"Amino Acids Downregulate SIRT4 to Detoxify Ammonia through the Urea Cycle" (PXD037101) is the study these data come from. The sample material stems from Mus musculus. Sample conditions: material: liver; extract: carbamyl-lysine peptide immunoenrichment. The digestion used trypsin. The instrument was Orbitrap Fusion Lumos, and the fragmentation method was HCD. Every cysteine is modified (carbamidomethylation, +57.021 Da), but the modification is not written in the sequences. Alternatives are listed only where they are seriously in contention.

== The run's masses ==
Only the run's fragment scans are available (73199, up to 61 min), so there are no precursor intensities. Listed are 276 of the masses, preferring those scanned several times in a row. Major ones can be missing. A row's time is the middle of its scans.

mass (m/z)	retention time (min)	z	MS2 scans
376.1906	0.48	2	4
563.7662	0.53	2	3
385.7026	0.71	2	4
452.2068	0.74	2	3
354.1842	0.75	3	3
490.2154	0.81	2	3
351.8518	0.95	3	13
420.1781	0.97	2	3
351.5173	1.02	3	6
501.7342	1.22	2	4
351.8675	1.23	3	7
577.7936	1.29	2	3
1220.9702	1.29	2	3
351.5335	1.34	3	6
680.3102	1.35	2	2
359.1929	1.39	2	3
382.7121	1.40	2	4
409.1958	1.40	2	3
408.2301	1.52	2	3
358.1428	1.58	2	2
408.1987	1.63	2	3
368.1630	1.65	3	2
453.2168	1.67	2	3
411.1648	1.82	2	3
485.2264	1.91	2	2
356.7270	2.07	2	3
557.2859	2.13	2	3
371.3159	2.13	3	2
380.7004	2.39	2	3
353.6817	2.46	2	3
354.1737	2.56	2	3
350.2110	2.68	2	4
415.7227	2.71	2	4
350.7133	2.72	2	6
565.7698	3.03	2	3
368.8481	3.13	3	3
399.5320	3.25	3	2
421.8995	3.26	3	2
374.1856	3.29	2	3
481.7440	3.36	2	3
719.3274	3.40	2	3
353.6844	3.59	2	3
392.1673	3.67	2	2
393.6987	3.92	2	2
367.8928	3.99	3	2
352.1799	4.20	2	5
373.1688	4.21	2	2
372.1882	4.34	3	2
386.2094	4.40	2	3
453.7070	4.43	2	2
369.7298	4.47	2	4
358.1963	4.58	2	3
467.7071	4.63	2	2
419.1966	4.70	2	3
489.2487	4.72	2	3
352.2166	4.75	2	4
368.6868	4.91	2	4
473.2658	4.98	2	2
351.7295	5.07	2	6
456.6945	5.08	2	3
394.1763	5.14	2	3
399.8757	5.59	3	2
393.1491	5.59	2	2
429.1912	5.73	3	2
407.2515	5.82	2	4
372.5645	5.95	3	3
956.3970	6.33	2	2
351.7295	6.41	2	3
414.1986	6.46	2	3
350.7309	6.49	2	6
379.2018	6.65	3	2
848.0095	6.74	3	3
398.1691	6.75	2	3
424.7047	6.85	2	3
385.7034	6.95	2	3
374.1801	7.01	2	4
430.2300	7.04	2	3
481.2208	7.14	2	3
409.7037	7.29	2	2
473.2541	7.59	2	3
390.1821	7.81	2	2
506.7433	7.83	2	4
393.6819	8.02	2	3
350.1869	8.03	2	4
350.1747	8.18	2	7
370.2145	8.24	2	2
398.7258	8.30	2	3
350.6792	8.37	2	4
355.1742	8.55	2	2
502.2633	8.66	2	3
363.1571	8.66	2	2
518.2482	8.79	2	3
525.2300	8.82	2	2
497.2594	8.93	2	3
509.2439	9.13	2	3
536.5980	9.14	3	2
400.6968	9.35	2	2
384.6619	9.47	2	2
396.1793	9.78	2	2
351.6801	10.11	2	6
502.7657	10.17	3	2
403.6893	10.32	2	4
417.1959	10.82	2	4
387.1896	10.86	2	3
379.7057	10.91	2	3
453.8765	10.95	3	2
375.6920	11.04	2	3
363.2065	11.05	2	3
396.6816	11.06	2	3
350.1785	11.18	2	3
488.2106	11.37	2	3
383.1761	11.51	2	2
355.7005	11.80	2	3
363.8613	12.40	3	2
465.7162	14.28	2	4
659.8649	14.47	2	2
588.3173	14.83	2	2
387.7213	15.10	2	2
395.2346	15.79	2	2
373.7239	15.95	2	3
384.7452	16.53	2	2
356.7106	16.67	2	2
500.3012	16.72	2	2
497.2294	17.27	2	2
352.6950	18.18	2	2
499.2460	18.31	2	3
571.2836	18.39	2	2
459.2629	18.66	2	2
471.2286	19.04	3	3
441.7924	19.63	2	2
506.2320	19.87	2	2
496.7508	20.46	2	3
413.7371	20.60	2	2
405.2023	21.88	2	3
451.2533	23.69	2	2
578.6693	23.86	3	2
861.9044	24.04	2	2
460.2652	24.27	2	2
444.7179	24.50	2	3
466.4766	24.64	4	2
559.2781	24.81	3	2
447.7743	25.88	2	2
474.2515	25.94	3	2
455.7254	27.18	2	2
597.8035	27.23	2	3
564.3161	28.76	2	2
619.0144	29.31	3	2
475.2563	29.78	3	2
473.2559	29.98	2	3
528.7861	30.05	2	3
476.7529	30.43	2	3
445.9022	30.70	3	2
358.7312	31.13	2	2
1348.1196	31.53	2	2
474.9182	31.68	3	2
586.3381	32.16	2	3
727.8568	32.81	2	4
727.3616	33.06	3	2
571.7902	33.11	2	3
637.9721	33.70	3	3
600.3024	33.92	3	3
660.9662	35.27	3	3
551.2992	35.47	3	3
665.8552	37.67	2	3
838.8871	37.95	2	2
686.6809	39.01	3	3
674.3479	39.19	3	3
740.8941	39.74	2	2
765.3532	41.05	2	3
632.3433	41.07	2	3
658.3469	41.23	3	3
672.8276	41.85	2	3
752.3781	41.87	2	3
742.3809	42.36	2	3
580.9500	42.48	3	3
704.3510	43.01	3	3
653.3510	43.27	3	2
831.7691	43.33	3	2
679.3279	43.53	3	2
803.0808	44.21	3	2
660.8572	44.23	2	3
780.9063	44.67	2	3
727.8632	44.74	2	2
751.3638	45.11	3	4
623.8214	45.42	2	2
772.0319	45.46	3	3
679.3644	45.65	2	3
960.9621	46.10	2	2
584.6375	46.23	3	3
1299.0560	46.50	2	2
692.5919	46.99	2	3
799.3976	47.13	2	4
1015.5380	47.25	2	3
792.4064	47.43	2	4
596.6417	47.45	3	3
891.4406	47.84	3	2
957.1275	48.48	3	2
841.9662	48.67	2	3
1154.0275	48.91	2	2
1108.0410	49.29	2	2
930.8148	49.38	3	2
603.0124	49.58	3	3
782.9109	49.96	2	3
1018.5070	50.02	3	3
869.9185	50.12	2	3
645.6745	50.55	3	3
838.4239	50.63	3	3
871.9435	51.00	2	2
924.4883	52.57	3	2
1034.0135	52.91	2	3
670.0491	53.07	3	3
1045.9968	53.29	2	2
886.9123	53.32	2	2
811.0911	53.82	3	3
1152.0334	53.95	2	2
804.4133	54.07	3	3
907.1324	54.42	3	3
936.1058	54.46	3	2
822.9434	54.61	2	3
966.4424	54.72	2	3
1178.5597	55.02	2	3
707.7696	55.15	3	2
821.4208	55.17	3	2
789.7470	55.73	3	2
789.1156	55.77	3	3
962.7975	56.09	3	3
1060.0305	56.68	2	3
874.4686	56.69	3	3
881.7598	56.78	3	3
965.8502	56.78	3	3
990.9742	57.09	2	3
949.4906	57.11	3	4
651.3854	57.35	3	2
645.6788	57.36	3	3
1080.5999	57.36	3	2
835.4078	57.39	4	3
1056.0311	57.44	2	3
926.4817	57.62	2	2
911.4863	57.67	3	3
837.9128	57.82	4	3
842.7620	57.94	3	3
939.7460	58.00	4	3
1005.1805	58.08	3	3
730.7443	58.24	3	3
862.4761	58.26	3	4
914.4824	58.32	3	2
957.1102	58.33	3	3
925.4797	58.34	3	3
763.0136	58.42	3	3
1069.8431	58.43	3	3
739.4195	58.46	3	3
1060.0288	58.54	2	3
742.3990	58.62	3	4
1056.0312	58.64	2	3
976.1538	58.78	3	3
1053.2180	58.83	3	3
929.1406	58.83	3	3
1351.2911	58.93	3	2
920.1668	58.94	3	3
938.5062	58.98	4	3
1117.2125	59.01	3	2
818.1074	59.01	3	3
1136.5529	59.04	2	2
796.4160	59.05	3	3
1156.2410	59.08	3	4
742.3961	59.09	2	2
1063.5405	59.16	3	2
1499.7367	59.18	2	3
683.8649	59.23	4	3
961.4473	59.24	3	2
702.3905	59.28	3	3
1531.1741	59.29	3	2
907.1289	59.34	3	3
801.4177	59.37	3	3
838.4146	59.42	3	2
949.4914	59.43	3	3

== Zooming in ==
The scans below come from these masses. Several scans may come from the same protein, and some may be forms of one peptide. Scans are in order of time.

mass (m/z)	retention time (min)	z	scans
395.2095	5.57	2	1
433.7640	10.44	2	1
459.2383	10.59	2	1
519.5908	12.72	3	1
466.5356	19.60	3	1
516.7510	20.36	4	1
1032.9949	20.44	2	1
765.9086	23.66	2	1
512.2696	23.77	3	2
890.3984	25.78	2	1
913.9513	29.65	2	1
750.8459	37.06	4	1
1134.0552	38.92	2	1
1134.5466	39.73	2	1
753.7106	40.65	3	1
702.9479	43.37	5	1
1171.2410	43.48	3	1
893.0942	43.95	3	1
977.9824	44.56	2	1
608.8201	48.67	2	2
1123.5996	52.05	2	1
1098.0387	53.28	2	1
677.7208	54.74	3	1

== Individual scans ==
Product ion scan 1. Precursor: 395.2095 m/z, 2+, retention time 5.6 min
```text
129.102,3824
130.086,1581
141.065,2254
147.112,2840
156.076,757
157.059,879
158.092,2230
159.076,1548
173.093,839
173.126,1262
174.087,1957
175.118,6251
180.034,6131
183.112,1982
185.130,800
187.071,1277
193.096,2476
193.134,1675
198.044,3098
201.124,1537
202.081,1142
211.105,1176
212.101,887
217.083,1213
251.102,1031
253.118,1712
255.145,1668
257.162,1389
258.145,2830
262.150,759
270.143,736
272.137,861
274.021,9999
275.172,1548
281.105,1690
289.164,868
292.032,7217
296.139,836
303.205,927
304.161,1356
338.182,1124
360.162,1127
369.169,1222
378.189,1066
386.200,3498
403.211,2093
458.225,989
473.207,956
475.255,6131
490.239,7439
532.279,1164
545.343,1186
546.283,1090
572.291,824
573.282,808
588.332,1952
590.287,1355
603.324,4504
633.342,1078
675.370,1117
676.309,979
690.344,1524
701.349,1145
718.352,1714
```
Annotation:
147.112	y1 +K
275.172	y2 +Q
475.255	y4 +AE
588.332	y5 +L
675.370	y6 +S
338.182	y6++
202.081	b2 +NS
386.200	b4 +LA
129.102	y1-H2O
130.086	y1-NH3
257.162	y2-H2O
258.145	y2-NH3
458.225	y4-NH3
369.169	b4-NH3
174.087	a2
Candidate sequences: {"NSLAEQK": 0.99}
Protein: Calcium-independent phospholipase A2-gamma (Pnpla8, Q8K1N1)

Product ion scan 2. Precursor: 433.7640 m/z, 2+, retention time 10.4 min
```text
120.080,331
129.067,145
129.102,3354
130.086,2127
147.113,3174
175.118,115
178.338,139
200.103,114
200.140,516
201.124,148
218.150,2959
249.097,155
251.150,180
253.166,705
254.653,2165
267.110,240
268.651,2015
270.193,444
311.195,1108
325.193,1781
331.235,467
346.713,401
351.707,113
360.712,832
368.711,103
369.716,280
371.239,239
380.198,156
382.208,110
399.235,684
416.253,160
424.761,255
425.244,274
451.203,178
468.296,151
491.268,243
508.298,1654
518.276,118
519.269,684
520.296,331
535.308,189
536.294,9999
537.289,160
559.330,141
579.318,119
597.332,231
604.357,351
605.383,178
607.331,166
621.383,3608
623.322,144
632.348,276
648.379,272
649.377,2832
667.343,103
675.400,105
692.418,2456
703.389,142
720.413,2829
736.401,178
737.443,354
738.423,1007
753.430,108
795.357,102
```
Annotation:
147.113	y1 +K
218.150	y2 +A
331.235	y3 +L
468.296	y4 +H
597.332	y5 +E
753.430	y6 +R
270.193	b2 +LR
399.235	b3 +E
536.294	b4 +H
268.651	b4++
649.377	b5 +L
325.193	b5++
720.413	b6 +A
360.712	b6++
129.102	y1-H2O
130.086	y1-NH3
200.140	y2-H2O
201.124	y2-NH3
579.318	y5-H2O
368.711	y6-NH3++
253.166	b2-NH3
382.208	b3-NH3
519.269	b4-NH3
632.348	b5-NH3
703.389	b6-NH3
351.707	b6-H2O++
371.239	a3
508.298	a4
621.383	a5
692.418	a6
424.761	precursor-H2O++
249.097	internal EH-H2O
251.150	internal HL
267.110	internal EH
Candidate sequences: {"LREHLAK": 0.99}
Protein: Hypoxia up-regulated protein 1 (Hyou1, Q9JKR6) (or a close relative)

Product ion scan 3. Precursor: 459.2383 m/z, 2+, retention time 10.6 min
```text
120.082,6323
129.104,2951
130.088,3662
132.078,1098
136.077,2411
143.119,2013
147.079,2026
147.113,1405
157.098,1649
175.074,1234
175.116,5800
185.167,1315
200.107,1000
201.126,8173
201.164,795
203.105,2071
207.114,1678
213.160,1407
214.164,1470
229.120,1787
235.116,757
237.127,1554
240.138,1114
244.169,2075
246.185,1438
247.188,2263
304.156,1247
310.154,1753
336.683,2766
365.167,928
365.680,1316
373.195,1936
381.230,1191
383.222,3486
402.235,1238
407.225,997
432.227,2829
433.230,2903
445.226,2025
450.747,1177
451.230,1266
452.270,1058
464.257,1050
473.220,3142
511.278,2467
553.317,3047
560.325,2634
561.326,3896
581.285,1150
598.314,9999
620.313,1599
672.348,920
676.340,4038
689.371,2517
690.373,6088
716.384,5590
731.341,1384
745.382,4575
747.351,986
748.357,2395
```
Annotation:
175.116	y1 +R
304.156	y2 +E
432.227	y3 +Q
560.325	y4 +K
689.371	y5 +E
229.120	b2 +DL
672.348	y5-NH3
235.116	b4-NH3++
201.126	a2
Candidate sequences: {"DLEKQER": 0.80, "DLEGLSQR": 0.10}
The evidence is split between these peptides.
Protein: Hypoxia up-regulated protein 1 (Hyou1, Q9JKR6), if the peptide is right
Probably mixed in: SSFSQHAR (2+, m/z 460.22): b2 175.074, y3 383.222, y4 511.278, y5 598.314, y6 745.382

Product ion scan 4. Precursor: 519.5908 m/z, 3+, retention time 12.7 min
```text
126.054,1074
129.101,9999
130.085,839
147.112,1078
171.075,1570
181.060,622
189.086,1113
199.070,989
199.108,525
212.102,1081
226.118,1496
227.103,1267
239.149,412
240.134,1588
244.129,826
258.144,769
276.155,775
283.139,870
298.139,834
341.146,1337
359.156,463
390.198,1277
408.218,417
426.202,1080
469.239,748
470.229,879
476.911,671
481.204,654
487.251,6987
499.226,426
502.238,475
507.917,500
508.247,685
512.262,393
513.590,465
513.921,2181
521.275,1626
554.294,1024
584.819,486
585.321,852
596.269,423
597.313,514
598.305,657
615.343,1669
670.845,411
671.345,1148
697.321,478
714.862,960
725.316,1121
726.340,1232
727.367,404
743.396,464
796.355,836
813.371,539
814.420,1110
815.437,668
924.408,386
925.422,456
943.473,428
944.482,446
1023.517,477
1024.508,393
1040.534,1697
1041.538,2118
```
Annotation:
147.112	y1 +K
276.155	y2 +E
390.198	y3 +N
487.251	y4 +P
244.129	y4++
615.343	y5 +K
743.396	y6 +Q
943.473	y8 +EA
1040.534	y9 +P
584.819	y10++ +K
670.845	y12++ +GD
129.101	y1-H2O
130.085	y1-NH3
258.144	y2-H2O
469.239	y4-H2O
470.229	y4-NH3
1023.517	y9-NH3
512.262	y9-NH3++
199.070	b2-H2O
596.269	b6-H2O
725.316	b7-H2O
924.408	b9-H2O
697.321	b13-NH3++
189.086	a2
513.590	precursor-H2O+++
199.108	internal PE-CO
212.102	internal PN
227.103	internal PE
298.139	internal PEA
341.146	internal PNE
554.294	internal PEAQK
944.482	y8 13C
1041.538	y9 13C
Candidate sequences: {"ESGDKPEAQKPNEK": 0.99}
Protein: Hypoxia up-regulated protein 1 (Hyou1, Q9JKR6)

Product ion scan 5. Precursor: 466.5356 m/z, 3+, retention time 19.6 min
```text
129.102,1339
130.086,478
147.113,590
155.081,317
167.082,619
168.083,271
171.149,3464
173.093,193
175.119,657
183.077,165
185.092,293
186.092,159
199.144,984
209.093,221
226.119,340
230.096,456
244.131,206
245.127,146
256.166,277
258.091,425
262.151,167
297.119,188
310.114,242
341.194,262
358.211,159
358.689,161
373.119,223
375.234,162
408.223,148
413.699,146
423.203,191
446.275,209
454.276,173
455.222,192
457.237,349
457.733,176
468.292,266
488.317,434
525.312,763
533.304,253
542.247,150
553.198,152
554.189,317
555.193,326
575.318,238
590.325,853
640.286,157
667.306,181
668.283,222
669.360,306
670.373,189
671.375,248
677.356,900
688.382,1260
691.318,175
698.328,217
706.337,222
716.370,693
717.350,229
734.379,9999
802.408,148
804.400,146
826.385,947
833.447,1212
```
Annotation:
147.113	y1 +K
341.194	y3 +GH
454.276	y4 +I
826.385	y7 +PCD
413.699	y7++
542.247	y9++ +PC
129.102	y1-H2O
130.086	y1-NH3
183.077	b2-H2O
297.119	b3-H2O
555.193	b5-NH3
173.093	a2
Candidate sequences: {"EANPCPCDIGHK": 0.75, "none of these": 0.25}
Protein: Carboxymethylenebutenolidase homolog (Cmbl, Q8R1G2), if the peptide is right

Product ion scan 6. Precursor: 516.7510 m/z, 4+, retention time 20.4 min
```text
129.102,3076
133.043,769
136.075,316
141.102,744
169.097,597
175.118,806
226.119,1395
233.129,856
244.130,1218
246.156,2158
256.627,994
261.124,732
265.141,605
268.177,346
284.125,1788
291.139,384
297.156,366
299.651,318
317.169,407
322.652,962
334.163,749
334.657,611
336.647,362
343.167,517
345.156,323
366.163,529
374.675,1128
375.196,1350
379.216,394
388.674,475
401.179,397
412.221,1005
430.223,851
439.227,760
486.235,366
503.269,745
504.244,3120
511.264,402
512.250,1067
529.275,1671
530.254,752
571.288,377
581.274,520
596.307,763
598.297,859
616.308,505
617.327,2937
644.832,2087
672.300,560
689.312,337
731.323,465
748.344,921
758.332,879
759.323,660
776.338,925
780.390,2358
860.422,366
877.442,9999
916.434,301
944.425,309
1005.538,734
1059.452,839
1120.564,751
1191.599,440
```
Annotation:
175.118	y1 +R
246.156	y2 +A
375.196	y3 +E
504.244	y4 +E
617.327	y5 +I
780.390	y6 +Y
877.442	y7 +P
439.227	y7++
1005.538	y8 +K
503.269	y8++
1120.564	y9 +D
1191.599	y10 +A
596.307	y10++
644.832	y11++ +P
430.223	y11+++
529.275	b4
265.141	b4++
689.312	b5 +C
345.156	b5++
776.338	b6 +S
388.674	b6++
944.425	b8 +PA
1059.452	b9 +D
486.235	y4-H2O
860.422	y7-NH3
268.177	b2-NH3
511.264	b4-H2O
256.627	b4-NH3++
336.647	b5-NH3++
758.332	b6-H2O
748.344	a6
916.434	a8
512.250	precursor-H2O++++
141.102	internal PA-CO
169.097	internal PA
233.129	internal PY-CO
244.130	internal DK
261.124	internal PY
284.125	internal PAD
401.179	internal RED
412.221	internal PADK
133.043	Imm-C(cam)
136.075	Imm-Y
Candidate sequences: {"KREDCSPADKPYIEEAR": 0.99}
Protein: Carboxymethylenebutenolidase homolog (Cmbl, Q8R1G2)

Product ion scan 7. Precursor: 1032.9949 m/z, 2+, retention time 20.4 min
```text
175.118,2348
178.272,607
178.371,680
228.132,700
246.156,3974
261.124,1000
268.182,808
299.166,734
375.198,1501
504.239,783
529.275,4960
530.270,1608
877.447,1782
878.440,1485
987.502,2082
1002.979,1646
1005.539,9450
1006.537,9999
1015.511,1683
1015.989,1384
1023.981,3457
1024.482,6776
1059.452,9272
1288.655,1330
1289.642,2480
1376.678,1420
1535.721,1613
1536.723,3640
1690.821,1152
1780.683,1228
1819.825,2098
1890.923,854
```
Annotation:
175.118	y1 +R
246.156	y2 +A
375.198	y3 +E
504.239	y4 +E
877.447	y7 +PYI
1005.539	y8 +K
1288.655	y11 +PAD
1535.721	y13 +CS
529.275	b4
1059.452	b9
268.182	b2-NH3
1023.981	precursor-NH3++
261.124	internal PY
1006.537	y8 13C
1024.482	precursor-NH3++ 13C
1536.723	y13 13C
Candidate sequences: {"KREDCSPADKPYIEEAR at M+1": 0.99}
Protein: Carboxymethylenebutenolidase homolog (Cmbl, Q8R1G2)

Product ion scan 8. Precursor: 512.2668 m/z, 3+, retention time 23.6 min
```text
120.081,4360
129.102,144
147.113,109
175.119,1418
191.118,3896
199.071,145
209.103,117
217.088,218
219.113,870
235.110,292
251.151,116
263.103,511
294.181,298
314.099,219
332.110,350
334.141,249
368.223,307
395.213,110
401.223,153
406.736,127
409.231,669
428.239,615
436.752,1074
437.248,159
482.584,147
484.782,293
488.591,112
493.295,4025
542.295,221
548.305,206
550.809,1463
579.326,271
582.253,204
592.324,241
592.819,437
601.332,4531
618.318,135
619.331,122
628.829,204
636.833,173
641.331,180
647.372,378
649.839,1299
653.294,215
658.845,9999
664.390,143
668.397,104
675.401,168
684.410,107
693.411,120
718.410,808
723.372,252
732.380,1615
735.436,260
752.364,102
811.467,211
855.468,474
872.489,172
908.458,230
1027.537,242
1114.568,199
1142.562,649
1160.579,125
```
Annotation:
175.119	y1 +R
409.231	y3 +PH
735.436	y6 +AVR
368.223	y6++
436.752	y7++ +H
493.295	y8++ +I
550.809	y9++ +D
601.332	y10++ +T
401.223	y10+++
658.845	y11++ +D
732.380	y12++ +F
488.591	y12+++
219.113	b2 +AF
334.141	b3 +D
548.305	y4-NH3
647.372	y5-NH3
718.410	y6-NH3
855.468	y7-NH3
428.239	y7-NH3++
484.782	y8-NH3++
542.295	y9-NH3++
592.324	y10-H2O++
592.819	y10-NH3++
649.839	y11-H2O++
723.372	y12-H2O++
191.118	a2
209.103	internal HA
235.110	internal FD-CO
251.151	internal IH
263.103	internal FD
314.099	internal DTD-H2O
332.110	internal DTD
120.081	Imm-F
Candidate sequences: {"AFDTDIHAVRPHR": 0.99}
Protein: Histidine ammonia-lyase (Hal, P35492)

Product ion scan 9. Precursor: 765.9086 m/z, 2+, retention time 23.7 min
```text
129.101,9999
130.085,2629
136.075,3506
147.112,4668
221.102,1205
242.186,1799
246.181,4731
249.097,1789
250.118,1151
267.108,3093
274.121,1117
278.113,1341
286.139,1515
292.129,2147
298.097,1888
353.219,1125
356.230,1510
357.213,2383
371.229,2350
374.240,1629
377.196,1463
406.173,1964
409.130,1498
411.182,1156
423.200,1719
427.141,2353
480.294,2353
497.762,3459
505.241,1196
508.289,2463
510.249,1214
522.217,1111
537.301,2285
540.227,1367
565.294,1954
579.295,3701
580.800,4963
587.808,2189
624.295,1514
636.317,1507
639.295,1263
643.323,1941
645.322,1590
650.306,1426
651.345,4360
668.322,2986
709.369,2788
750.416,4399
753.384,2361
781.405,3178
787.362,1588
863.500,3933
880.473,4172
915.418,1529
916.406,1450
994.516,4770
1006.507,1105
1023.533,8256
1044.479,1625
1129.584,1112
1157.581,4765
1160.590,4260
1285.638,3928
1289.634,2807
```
Annotation:
147.112	y1 +K
246.181	y2 +V
374.240	y3 +Q
537.301	y4 +Y
651.345	y5 +N
750.416	y6 +V
863.500	y7 +I
1023.533	y8 +C
1160.590	y9 +H
580.800	y9++
1289.634	y10 +E
645.322	y10++
709.369	y11++ +K
242.186	b2 +LK
371.229	b3 +E
508.289	b4 +H
668.322	b5 +C
781.405	b6 +I
880.473	b7 +V
994.516	b8 +N
497.762	b8++
1157.581	b9 +Y
579.295	b9++
1285.638	b10 +Q
643.323	b10++
129.101	y1-H2O
130.085	y1-NH3
356.230	y3-H2O
357.213	y3-NH3
1006.507	y8-NH3
636.317	y10-H2O++
353.219	b3-H2O
650.306	b5-H2O
480.294	a4
1129.584	a9
249.097	internal EH-H2O
250.118	internal NY-CO
267.108	internal EH
274.121	internal CI
278.113	internal NY
292.129	internal YQ
298.097	internal HC
406.173	internal NYQ
409.130	internal EHC-H2O
411.182	internal HCI
427.141	internal EHC
505.241	internal VNYQ
510.249	internal HCIV
540.227	internal EHCI
136.075	Imm-Y
Candidate sequences: {"LKEHCIVNYQVK": 0.99}
Protein: Carboxymethylenebutenolidase homolog (Cmbl, Q8R1G2)

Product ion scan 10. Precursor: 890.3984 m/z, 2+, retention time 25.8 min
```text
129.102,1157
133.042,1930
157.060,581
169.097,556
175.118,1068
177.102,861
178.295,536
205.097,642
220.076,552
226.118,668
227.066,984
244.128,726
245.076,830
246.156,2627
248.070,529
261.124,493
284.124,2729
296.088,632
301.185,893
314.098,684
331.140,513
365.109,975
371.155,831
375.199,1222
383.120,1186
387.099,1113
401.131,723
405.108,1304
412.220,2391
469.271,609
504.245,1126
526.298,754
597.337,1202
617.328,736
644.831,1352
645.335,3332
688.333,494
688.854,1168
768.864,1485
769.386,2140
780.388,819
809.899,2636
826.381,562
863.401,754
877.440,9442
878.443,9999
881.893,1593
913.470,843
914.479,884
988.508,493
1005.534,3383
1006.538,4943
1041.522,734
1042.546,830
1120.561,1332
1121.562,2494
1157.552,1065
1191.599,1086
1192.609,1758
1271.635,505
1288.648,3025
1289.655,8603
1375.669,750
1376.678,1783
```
Against scan 6, this peptide measures about 284.19 Da lighter. The peaks in common include scan 6's y4, y5, y6, y7, y8, y9, y10 and y11++. Shifted by that mass: scan 6's b4 to 245.076 (b2 here).
Annotation:
175.118	y1 +R
246.156	y2 +A
375.199	y3 +E
504.245	y4 +E
617.328	y5 +I
780.388	y6 +Y
877.440	y7 +P
1005.534	y8 +K
1120.561	y9 +D
1191.599	y10 +A
1288.648	y11 +P
644.831	y11++
1375.669	y12 +S
245.076	b2 +ED
405.108	b3 +C
988.508	y8-NH3
1271.635	y11-NH3
227.066	b2-H2O
387.099	b3-H2O
881.893	precursor-NH3++
284.124	internal PAD
371.155	internal SPAD
412.220	internal PADK
133.042	Imm-C(cam)
878.443	y7 13C
Candidate sequences: {"EDCSPADKPYIEEAR": 0.99}
Protein: Carboxymethylenebutenolidase homolog (Cmbl, Q8R1G2)

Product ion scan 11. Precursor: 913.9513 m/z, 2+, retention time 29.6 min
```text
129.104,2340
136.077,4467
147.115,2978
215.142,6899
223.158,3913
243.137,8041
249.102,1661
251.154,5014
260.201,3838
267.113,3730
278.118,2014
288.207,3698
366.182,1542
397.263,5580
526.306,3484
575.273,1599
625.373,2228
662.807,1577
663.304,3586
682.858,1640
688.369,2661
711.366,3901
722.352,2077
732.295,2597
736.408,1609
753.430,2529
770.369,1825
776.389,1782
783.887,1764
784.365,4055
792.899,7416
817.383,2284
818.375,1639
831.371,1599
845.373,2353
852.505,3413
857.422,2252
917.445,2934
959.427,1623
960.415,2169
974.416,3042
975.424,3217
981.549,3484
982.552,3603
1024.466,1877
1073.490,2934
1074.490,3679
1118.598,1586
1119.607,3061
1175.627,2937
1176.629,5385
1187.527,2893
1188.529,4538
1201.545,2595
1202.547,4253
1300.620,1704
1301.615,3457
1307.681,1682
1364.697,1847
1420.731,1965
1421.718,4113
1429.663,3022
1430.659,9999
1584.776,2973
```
Annotation:
147.115	y1 +K
260.201	y2 +I
397.263	y3 +H
526.306	y4 +E
625.373	y5 +V
753.430	y6 +Q
852.505	y7 +V
981.549	y8 +E
1175.627	y10 +GH
1420.731	y13 +GGM
243.137	b2 +LE
845.373	b8
974.416	b9 +E
1073.490	b10 +V
1201.545	b11 +Q
1300.620	b12 +V
1429.663	b13 +E
129.104	y1-H2O
736.408	y6-NH3
783.887	y14-NH3++
215.142	a2
817.383	a8
278.118	internal YGG
366.182	internal HEV
136.077	Imm-Y
975.424	b9 13C
982.552	y8 13C
1074.490	b10 13C
1176.629	y10 13C
1202.547	b11 13C
1301.615	b12 13C
1430.659	b13 13C
Candidate sequences: {"LEYGGMGHEVQVEHIK at M+1": 0.99}
Protein: Carboxymethylenebutenolidase homolog (Cmbl, Q8R1G2)

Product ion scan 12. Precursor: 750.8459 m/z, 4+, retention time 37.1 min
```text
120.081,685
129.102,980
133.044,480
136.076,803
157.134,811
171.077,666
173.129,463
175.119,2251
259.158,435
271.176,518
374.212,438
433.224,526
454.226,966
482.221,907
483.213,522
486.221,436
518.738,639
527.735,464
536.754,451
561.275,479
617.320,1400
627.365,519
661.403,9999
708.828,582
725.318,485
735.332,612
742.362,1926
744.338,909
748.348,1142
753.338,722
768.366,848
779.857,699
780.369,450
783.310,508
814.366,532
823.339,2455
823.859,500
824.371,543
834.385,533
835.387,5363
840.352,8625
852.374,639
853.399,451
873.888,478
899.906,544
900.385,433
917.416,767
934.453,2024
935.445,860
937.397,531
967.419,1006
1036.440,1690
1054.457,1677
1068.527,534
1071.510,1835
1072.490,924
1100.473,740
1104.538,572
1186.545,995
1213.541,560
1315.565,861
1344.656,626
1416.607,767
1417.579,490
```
Annotation:
175.119	y1 +R
617.320	y6
748.348	y7 +M
835.387	y8 +S
934.453	y9 +V
1071.510	y10 +H
1186.545	y11 +D
1315.565	y12 +E
1416.607	y13 +T
708.828	y13++
744.338	y14++ +A
779.857	y15++ +A
873.888	y17++ +TS
917.416	y18++ +S
482.221	b4
753.338	b7 +PSS
967.419	b9 +VD
1054.457	b10 +S
527.735	b10++
814.366	b24+++
735.332	b7-H2O
834.385	b8-H2O
1036.440	b10-H2O
518.738	b10-H2O++
157.134	a2
454.226	a4
486.221	internal PSSVD
133.044	Imm-C(cam)
Candidate sequences: {"ALCHPSSVDSLSTSAATEDHVSMGGWAAR": 0.99}
Protein: Histidine ammonia-lyase (Hal, P35492)

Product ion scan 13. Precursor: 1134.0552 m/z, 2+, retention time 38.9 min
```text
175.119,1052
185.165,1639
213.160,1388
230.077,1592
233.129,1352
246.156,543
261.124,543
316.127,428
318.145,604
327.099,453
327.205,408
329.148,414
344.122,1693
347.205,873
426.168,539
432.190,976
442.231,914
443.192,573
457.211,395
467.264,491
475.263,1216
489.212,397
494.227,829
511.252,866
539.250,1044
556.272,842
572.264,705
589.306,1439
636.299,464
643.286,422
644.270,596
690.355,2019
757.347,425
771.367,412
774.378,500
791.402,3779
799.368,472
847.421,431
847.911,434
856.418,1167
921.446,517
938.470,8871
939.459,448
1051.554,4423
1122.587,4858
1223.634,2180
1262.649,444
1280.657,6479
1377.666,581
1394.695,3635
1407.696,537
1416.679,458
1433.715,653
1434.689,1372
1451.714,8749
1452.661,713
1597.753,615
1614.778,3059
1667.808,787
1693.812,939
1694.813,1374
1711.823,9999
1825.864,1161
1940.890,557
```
Annotation:
175.119	y1 +R
246.156	y2 +A
347.205	y3 +T
475.263	y5 +GA
589.306	y6 +N
690.355	y7 +T
791.402	y8 +T
938.470	y9 +F
1051.554	y10 +I
1122.587	y11 +A
1223.634	y12 +T
1280.657	y13 +G
1394.695	y14 +N
1451.714	y15 +G
1614.778	y16 +Y
1711.823	y17 +P
856.418	y17++
1825.864	y18 +N
1940.890	y19 +D
213.160	b2 +IV
327.205	b3 +N
442.231	b4 +D
556.272	b5 +N
774.378	y8-NH3
921.446	y9-NH3
1262.649	y13-H2O
1377.666	y14-NH3
1433.715	y15-H2O
1434.689	y15-NH3
1597.753	y16-NH3
1693.812	y17-H2O
1694.813	y17-NH3
847.421	y17-H2O++
847.911	y17-NH3++
539.250	b5-NH3
636.299	b6-NH3
799.368	b7-NH3
185.165	a2
230.077	internal ND
233.129	internal PY-CO
261.124	internal PY
318.145	internal PYG
344.122	internal NDN
432.190	internal NPYG
443.192	internal VNDN
489.212	internal PYGNG
Candidate sequences: {"IVNDNPYGNGTAIFTTNGATAR": 0.99}
Protein: Methylmalonate-semialdehyde/malonate-semialdehyde dehydrogenase [acylating], mitochondrial (Aldh6a1, Q9EQ20)

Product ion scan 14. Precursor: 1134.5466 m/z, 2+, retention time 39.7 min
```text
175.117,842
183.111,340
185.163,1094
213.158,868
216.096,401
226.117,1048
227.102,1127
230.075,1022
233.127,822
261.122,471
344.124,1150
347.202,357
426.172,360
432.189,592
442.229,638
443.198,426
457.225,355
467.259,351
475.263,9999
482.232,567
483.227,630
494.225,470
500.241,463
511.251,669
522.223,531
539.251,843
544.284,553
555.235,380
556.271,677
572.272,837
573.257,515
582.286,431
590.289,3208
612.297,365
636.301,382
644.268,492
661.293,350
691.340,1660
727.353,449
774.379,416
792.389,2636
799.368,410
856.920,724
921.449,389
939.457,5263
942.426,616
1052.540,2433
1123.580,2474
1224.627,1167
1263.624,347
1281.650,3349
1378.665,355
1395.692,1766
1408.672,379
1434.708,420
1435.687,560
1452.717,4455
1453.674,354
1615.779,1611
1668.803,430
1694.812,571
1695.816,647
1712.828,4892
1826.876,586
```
Against scan 13, this peptide measures about 0.98 Da heavier. Shared peaks include that scan's b2, b4, b5, y1, y3 and y5. Moved by the same mass: scan 13's y6 to 590.289, y7 to 691.340, y8 to 792.389, y9 to 939.457, y10 to 1052.540.
Annotation:
175.117	y1 +R
347.202	y3 +TA
475.263	y5 +GA
590.289	y6 +N[Deamidated]
691.340	y7 +T
792.389	y8 +T
939.457	y9 +F
1052.540	y10 +I
1123.580	y11 +A
1224.627	y12 +T
1281.650	y13 +G
1395.692	y14 +N
1452.717	y15 +G
1615.779	y16 +Y
1712.828	y17 +P
856.920	y17++
1826.876	y18 +N
213.158	b2 +IV
442.229	b4 +ND
556.271	b5 +N
774.379	y8-H2O
921.449	y9-H2O
1378.665	y14-NH3
1434.708	y15-H2O
1435.687	y15-NH3
1694.812	y17-H2O
1695.816	y17-NH3
539.251	b5-NH3
636.301	b6-NH3
799.368	b7-NH3
185.163	a2
233.127	internal PY-CO
261.122	internal PY
344.124	internal NDN
432.189	internal NPYG
Candidate sequences: {"IVNDNPYGNGTAIFTTN[Deamidated]GATAR": 0.99}
Protein: Methylmalonate-semialdehyde/malonate-semialdehyde dehydrogenase [acylating], mitochondrial (Aldh6a1, Q9EQ20)

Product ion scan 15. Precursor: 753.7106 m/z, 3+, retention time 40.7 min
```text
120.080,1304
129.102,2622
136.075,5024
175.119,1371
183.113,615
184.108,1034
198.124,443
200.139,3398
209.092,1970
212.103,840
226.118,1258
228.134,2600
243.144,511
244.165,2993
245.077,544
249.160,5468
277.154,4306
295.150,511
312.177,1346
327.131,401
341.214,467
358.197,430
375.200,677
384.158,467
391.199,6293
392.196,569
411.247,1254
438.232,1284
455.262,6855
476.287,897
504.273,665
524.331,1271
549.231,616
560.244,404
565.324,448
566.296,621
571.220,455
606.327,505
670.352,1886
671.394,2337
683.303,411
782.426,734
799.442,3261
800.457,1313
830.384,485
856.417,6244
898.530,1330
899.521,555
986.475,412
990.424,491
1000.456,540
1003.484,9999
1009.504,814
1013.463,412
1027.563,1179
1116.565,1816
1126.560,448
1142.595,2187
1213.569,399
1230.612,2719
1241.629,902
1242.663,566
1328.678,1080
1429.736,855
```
Annotation:
175.119	y1 +R
312.177	y2 +H
411.247	y3 +V
524.331	y4 +L
671.394	y5 +F
799.442	y6 +Q
898.530	y7 +V
1027.563	y8 +E
1142.595	y9 +D
1328.678	y11 +SV
1429.736	y12 +T
243.144	b2 +NK
683.303	b7
830.384	b8 +F
295.150	y2-NH3
782.426	y6-NH3
226.118	b2-NH3
1000.456	b10-H2O
327.131	internal PDN
375.200	internal VQF
120.080	Imm-F
Candidate sequences: {"NKPDNGGFTSVDEVQFLVHR": 0.99}
Protein: Histidine ammonia-lyase (Hal, P35492)
Probably mixed in: YLNIFGESQPNPK (2+, m/z 753.89): y2 244.165, b2 277.154, b3 391.199, y4 455.262, y6 670.352, y8 856.417, y9 1003.484, y10 1116.565, y11 1230.612

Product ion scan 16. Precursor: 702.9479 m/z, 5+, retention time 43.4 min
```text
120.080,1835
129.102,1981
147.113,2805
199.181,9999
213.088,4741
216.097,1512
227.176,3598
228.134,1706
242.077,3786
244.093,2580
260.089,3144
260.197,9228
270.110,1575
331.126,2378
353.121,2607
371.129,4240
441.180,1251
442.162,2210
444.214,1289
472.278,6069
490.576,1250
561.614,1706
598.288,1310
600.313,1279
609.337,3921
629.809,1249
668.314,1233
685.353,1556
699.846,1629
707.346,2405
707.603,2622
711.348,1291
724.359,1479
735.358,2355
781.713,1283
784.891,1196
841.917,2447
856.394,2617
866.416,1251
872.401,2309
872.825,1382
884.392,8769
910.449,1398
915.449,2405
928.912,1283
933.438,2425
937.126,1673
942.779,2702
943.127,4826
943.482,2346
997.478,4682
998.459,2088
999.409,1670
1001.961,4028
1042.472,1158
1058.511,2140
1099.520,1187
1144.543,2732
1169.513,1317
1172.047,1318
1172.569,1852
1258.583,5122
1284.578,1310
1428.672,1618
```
Annotation:
147.113	y1 +K
260.197	y2 +I
472.278	y4 +PD
609.337	y5 +H
724.359	y6 +D
884.392	y7 +C
997.478	y8 +I
1144.543	y9 +F
1258.583	y10 +N
629.809	y10++
1428.672	y12 +AV
933.438	y16++
1001.961	y17++ +H
668.314	y17+++
1058.511	y18++ +I
1172.047	y20++ +NI
781.713	y20+++
910.449	y24+++
942.779	y25+++ +P
227.176	b2 +LL
685.353	b7
129.102	y1-H2O
707.346	y6-NH3
199.181	a2
213.088	internal PD
216.097	internal SGA
228.134	internal LN
242.077	internal DSG-H2O
244.093	internal QD
260.089	internal DSG
270.110	internal PDG
331.126	internal QDS
598.288	internal PDGTLN
120.080	Imm-F
Candidate sequences: {"LLQDSGAPDGTLNIIHGQHDAVNFICDHPDIK": 0.99}
Protein: Methylmalonate-semialdehyde/malonate-semialdehyde dehydrogenase [acylating], mitochondrial (Aldh6a1, Q9EQ20)

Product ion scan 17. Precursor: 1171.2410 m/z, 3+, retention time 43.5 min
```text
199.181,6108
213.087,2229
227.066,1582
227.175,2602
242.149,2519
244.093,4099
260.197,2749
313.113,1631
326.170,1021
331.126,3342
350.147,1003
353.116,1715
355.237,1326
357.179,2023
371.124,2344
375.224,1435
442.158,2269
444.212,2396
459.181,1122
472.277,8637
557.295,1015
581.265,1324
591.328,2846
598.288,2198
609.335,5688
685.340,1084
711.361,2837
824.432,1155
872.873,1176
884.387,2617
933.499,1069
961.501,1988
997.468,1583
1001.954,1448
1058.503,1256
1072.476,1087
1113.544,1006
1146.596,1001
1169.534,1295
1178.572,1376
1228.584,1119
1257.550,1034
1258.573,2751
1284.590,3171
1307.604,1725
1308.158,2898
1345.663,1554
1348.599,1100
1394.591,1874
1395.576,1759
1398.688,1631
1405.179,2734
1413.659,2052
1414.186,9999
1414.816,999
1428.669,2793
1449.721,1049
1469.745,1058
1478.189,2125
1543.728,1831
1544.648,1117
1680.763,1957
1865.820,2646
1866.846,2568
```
Compared with scan 16, the neutral mass is about 1.00 Da heavier. Recurring here: that scan's y4, y5, y7, y8, y10, y12, y17++ and y18++.
Annotation:
260.197	y2 +IK
375.224	y3 +D
472.277	y4 +P
609.335	y5 +H
884.387	y7 +CD
997.468	y8 +I
1258.573	y10 +NF
1428.669	y12 +AV
1543.728	y13 +D
1680.763	y14 +H
1001.954	y17++ +HGQ
1058.503	y18++ +I
1308.158	y23++
1414.186	y25++ +PD
1449.721	y26++ +A
1478.189	y27++ +G
227.175	b2 +LL
355.237	b3 +Q
557.295	b5 +DS
685.340	b7 +GA
591.328	y5-H2O
1405.179	y25-H2O++
199.181	a2
213.087	internal PD
242.149	internal LQ
244.093	internal QD
313.113	internal QDS-H2O
326.170	internal PDI
331.126	internal QDS
350.147	internal DHP
357.179	internal LQD
Candidate sequences: {"LLQDSGAPDGTLN[Deamidated]IIHGQHDAVNFICDHPDIK": 0.70, "LLQDSGAPDGTLNIIHGQHDAVNFICDHPDIK at M+1": 0.20, "LLQDSGAPDGTLNIIHGQ[Deamidated]HDAVNFICDHPDIK": 0.05}
Protein: Methylmalonate-semialdehyde/malonate-semialdehyde dehydrogenase [acylating], mitochondrial (Aldh6a1, Q9EQ20)

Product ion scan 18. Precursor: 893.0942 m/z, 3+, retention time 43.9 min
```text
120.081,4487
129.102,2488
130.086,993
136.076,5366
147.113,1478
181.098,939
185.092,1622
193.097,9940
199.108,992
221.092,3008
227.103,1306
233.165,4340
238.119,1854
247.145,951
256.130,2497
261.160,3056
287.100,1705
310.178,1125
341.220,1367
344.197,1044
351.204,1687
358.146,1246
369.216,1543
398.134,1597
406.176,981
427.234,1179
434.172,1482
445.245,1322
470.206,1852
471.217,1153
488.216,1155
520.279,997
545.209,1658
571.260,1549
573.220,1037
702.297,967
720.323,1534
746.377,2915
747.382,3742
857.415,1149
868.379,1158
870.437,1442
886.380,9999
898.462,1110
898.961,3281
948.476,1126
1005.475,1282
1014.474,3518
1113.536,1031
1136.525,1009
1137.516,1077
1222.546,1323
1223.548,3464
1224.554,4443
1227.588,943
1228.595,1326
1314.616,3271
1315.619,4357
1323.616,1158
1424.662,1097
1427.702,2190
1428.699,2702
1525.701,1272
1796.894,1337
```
Annotation:
147.113	y1 +K
310.178	y2 +Y
470.206	y3 +C
571.260	y4 +T
702.297	y5 +M
886.380	y7 +PS
1014.474	y8 +K
1113.536	y9 +V
1315.619	y11 +SN[Deamidated]
1428.699	y12 +I
870.437	y15++ +PTI
1796.894	y16 +G
898.961	y16++
948.476	y17++ +V
221.092	b2 +GY
129.102	y1-H2O
130.086	y1-NH3
868.379	y7-H2O
193.097	a2
181.098	internal PT-H2O
185.092	internal PS
199.108	internal PT
238.119	internal GPT-H2O
247.145	internal FV
256.130	internal GPT
369.216	internal GPTI
120.081	Imm-F
136.076	Imm-Y
Candidate sequences: {"GYENGNFVGPTIISN[Deamidated]VKPSMTCYK": 0.20, "GYEN[Deamidated]GNFVGPTIISNVKPSMTCYK": 0.10, "none of these": 0.70}
Localization is not certain.
Protein: Methylmalonate-semialdehyde/malonate-semialdehyde dehydrogenase [acylating], mitochondrial (Aldh6a1, Q9EQ20), if the peptide is right

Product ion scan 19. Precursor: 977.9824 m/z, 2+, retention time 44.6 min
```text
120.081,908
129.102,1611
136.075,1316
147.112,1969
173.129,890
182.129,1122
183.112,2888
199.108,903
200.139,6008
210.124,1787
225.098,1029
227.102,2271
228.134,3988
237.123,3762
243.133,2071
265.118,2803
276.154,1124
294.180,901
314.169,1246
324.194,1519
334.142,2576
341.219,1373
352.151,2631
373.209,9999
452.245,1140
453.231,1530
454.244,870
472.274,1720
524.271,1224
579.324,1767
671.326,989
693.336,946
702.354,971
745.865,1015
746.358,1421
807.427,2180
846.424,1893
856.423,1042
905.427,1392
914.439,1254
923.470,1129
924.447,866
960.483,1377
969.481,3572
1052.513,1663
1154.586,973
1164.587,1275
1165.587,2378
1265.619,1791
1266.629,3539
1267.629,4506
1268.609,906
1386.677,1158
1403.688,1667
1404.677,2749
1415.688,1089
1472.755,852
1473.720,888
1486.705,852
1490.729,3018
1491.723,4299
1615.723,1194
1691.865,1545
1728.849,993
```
Annotation:
147.112	y1 +K
276.154	y2 +E
373.209	y3 +P
472.274	y4 +V
228.134	b2 +QV
341.219	b3 +I
960.483	b9
129.102	y1-H2O
905.427	y16-NH3++
210.124	b2-H2O
324.194	b3-NH3
452.245	b4-H2O
453.231	b4-NH3
524.271	b5-NH3
856.423	b8-NH3
200.139	a2
969.481	precursor-NH3++
314.169	internal IEA
120.081	Imm-F
136.075	Imm-Y
Candidate sequences: {"QVIEAFNASCLSYVPEK": 0.90}
Protein: Histidine ammonia-lyase (Hal, P35492)

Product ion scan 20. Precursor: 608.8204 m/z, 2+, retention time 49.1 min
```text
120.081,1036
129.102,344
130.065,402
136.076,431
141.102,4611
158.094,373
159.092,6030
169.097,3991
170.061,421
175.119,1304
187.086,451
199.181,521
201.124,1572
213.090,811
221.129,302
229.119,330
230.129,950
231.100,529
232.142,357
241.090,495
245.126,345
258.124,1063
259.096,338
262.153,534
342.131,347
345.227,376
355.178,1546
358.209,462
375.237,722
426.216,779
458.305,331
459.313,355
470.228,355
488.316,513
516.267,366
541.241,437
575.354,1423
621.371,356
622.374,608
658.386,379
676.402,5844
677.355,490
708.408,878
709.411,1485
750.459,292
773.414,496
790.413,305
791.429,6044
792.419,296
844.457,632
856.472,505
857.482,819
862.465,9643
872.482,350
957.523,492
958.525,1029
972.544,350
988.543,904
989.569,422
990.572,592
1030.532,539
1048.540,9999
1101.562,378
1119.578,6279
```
Annotation:
175.119	y1 +R
262.153	y2 +S
375.237	y3 +L
488.316	y4 +I
575.354	y5 +S
676.402	y6 +T
791.429	y7 +D
862.465	y8 +A
1048.540	y9 +W
1119.578	y10 +A
169.097	b2 +PA
355.178	b3 +W
426.216	b4 +A
541.241	b5 +D
158.094	y1-NH3
245.126	y2-NH3
358.209	y3-NH3
658.386	y6-H2O
773.414	y7-H2O
844.457	y8-H2O
1030.532	y9-H2O
516.267	y9-NH3++
1101.562	y10-H2O
141.102	a2
201.124	internal SI
230.129	internal AW-CO
258.124	internal AW
159.092	Imm-W
Candidate sequences: {"PAWADTSILSR": 0.99}
Protein: Methylmalonate-semialdehyde/malonate-semialdehyde dehydrogenase [acylating], mitochondrial (Aldh6a1, Q9EQ20)

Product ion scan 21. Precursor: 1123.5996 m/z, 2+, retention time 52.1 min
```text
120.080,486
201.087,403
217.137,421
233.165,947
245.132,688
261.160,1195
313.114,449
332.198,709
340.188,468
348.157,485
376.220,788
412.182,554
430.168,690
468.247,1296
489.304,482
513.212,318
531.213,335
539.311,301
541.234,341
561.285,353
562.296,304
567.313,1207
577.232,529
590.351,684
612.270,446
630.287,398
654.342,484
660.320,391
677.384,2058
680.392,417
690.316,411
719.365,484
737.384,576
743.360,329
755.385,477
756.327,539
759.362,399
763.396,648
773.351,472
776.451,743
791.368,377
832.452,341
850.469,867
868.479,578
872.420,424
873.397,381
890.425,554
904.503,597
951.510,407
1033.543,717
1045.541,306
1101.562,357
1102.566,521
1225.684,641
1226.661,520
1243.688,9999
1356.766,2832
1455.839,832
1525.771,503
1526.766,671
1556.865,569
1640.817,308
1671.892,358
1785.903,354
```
Annotation:
376.220	y3 +TQK
489.304	y4 +L
590.351	y5 +T
677.384	y6 +S
776.451	y7 +V
904.503	y8 +Q
1033.543	y9 +E
1243.688	y11 +PL
1356.766	y12 +I
1455.839	y13 +V
1556.865	y14 +T
1671.892	y15 +D
261.160	b2 +IF
332.198	b3 +A
690.316	b6 +END
791.368	b7 +T
890.425	b8 +V
1225.684	y11-H2O
1226.661	y11-NH3
773.351	b7-H2O
872.420	b8-H2O
873.397	b8-NH3
233.165	a2
201.087	internal AE
340.188	internal PLE
348.157	internal FAE
468.247	internal PLEQ
567.313	internal PLEQV
654.342	internal PLEQVS
120.080	Imm-F
Candidate sequences: {"IFAENDTVIPLEQVSTLTQK": 0.99}
Protein: Carboxymethylenebutenolidase homolog (Cmbl, Q8R1G2)

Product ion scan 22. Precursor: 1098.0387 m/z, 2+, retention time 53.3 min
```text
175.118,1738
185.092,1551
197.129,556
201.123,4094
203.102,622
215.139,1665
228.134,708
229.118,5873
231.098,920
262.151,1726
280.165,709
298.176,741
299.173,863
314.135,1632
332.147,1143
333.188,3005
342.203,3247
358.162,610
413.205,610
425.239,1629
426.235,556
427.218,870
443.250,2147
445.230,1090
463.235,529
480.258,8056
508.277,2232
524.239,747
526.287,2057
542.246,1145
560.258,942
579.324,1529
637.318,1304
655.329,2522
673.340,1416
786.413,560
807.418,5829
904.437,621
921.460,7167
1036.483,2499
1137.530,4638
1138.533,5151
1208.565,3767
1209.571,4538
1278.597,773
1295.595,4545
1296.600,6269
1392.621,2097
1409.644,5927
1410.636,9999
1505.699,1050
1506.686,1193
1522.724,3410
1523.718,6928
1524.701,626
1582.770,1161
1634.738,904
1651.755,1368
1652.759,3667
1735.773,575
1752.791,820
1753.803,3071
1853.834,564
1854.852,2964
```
Annotation:
175.118	y1 +R
262.151	y2 +S
333.188	y3 +A
480.258	y4 +F
579.324	y5 +V
807.418	y7 +PM
921.460	y8 +N
1036.483	y9 +D
1137.530	y10 +T
1208.565	y11 +A
1295.595	y12 +S
1409.644	y13 +N
1522.724	y14 +L
1651.755	y15 +E
1752.791	y16 +T
1853.834	y17 +T
229.118	b2 +DI
342.203	b3 +I
443.250	b4 +T
673.340	b6 +TE
786.413	b7 +L
463.235	y4-NH3
904.437	y8-NH3
560.258	y10-H2O++
1392.621	y13-NH3
1505.699	y14-NH3
1634.738	y15-NH3
1735.773	y16-NH3
425.239	b4-H2O
526.287	b5-H2O
655.329	b6-H2O
201.123	a2
185.092	internal TT-H2O
197.129	internal IT-H2O
203.102	internal TT
215.139	internal IT
228.134	internal LN
231.098	internal TE
314.135	internal TTE-H2O
332.147	internal TTE
445.230	internal ITTE
1138.533	y10 13C
1209.571	y11 13C
1296.600	y12 13C
1410.636	y13 13C
Candidate sequences: {"DIITTELNSATDNPMVFASR": 0.99}
Protein: Histidine ammonia-lyase (Hal, P35492)

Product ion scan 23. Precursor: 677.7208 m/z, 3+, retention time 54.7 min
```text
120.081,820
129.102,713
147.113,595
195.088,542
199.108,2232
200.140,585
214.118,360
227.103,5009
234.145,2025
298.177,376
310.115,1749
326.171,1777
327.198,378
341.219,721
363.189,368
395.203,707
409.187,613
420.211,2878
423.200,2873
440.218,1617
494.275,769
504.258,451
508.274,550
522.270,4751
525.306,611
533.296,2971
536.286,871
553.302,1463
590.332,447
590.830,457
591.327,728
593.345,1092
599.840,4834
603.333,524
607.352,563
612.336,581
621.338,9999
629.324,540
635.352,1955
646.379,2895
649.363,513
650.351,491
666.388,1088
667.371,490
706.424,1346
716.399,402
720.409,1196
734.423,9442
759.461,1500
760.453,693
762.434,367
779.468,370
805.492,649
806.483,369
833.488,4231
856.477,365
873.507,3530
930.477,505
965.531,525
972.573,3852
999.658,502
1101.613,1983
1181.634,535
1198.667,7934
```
Annotation:
147.113	y1 +K
234.145	y2 +S
363.189	y3 +E
420.211	y4 +G
533.296	y5 +L
646.379	y6 +L
759.461	y7 +L
873.507	y8 +N
972.573	y9 +V
1101.613	y10 +E
1198.667	y11 +P
599.840	y11++
195.088	b2 +GH
310.115	b3 +D
423.200	b4 +I
522.270	b5 +V
621.338	b6 +V
734.423	b7 +L
833.488	b8 +V
806.483	b15++
129.102	y1-H2O
856.477	y8-NH3
1181.634	y11-NH3
590.830	y11-H2O++
591.327	y11-NH3++
504.258	b5-H2O
603.333	b6-H2O
395.203	a4
494.275	a5
593.345	a6
706.424	a7
805.492	a8
199.108	internal PE-CO
214.118	internal VN
227.103	internal PE
326.171	internal VPE
341.219	internal NLL
440.218	internal PEVN
553.302	internal PEVNL
666.388	internal PEVNLL
Candidate sequences: {"GHDIVVLVPEVNLLLGESK": 0.99}
Protein: UDP-glucuronosyltransferase (Ugt1a6b, K9J7B2)

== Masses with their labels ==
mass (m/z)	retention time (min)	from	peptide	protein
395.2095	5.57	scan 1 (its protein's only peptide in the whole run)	NSLAEQK	Pnpla8 (rests on one peptide)
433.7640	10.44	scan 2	LREHLAK	Hyou1 (or a close relative)
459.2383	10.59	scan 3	DLEKQER (uncertain)	Hyou1, if the peptide is right
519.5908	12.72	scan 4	ESGDKPEAQKPNEK	Hyou1
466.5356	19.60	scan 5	EANPCPCDIGHK (uncertain)	Cmbl, if the peptide is right
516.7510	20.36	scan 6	KREDCSPADKPYIEEAR	Cmbl
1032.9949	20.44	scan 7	KREDCSPADKPYIEEAR at M+1	Cmbl
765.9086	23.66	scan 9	LKEHCIVNYQVK	Cmbl
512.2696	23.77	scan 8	AFDTDIHAVRPHR	Hal
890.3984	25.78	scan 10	EDCSPADKPYIEEAR	Cmbl
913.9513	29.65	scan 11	LEYGGMGHEVQVEHIK at M+1	Cmbl
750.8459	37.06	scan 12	ALCHPSSVDSLSTSAATEDHVSMGGWAAR	Hal
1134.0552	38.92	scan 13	IVNDNPYGNGTAIFTTNGATAR	Aldh6a1
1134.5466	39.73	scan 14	IVNDNPYGNGTAIFTTN[Deamidated]GATAR	Aldh6a1
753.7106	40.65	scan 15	NKPDNGGFTSVDEVQFLVHR	Hal
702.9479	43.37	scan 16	LLQDSGAPDGTLNIIHGQHDAVNFICDHPDIK	Aldh6a1
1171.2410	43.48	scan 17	LLQDSGAPDGTLN[Deamidated]IIHGQHDAVNFICDHPDIK (modification uncertain)	Aldh6a1
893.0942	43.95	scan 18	GYENGNFVGPTIISN[Deamidated]VKPSMTCYK (only a guess)	Aldh6a1, if the peptide is right
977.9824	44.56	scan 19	QVIEAFNASCLSYVPEK	Hal
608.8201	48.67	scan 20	PAWADTSILSR	Aldh6a1
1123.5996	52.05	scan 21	IFAENDTVIPLEQVSTLTQK	Cmbl
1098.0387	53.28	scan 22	DIITTELNSATDNPMVFASR	Hal
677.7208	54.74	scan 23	GHDIVVLVPEVNLLLGESK	Ugt1a6b

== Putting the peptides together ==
- Scans 2 and 4: 2 peptides of Hypoxia up-regulated protein 1 (Hyou1, Q9JKR6). These scans cover residues 279-285 and 656-669 of its 999 residues. 1 of the peptides could also come from a close relative. Scan 3 may belong here too.
- Scans 6, 7, 9, 10, 11 and 21: 5 peptides of Carboxymethylenebutenolidase homolog (Cmbl, Q8R1G2). These scans cover residues 16-31, 174-205 and 218-234 of its 245 residues. Scan 5 may belong here too.
- Scans 8, 12, 15, 19 and 22: 5 peptides of Histidine ammonia-lyase (Hal, P35492). These scans cover residues 38-57, 232-248, 347-359, 416-435 and 512-540 of its 657 residues.
- Scans 13, 14, 16, 17 and 20: 3 peptides of Methylmalonate-semialdehyde/malonate-semialdehyde dehydrogenase [acylating], mitochondrial (Aldh6a1, Q9EQ20). These scans cover residues 91-101, 224-255 and 437-458 of its 535 residues. Scan 18 may belong here too.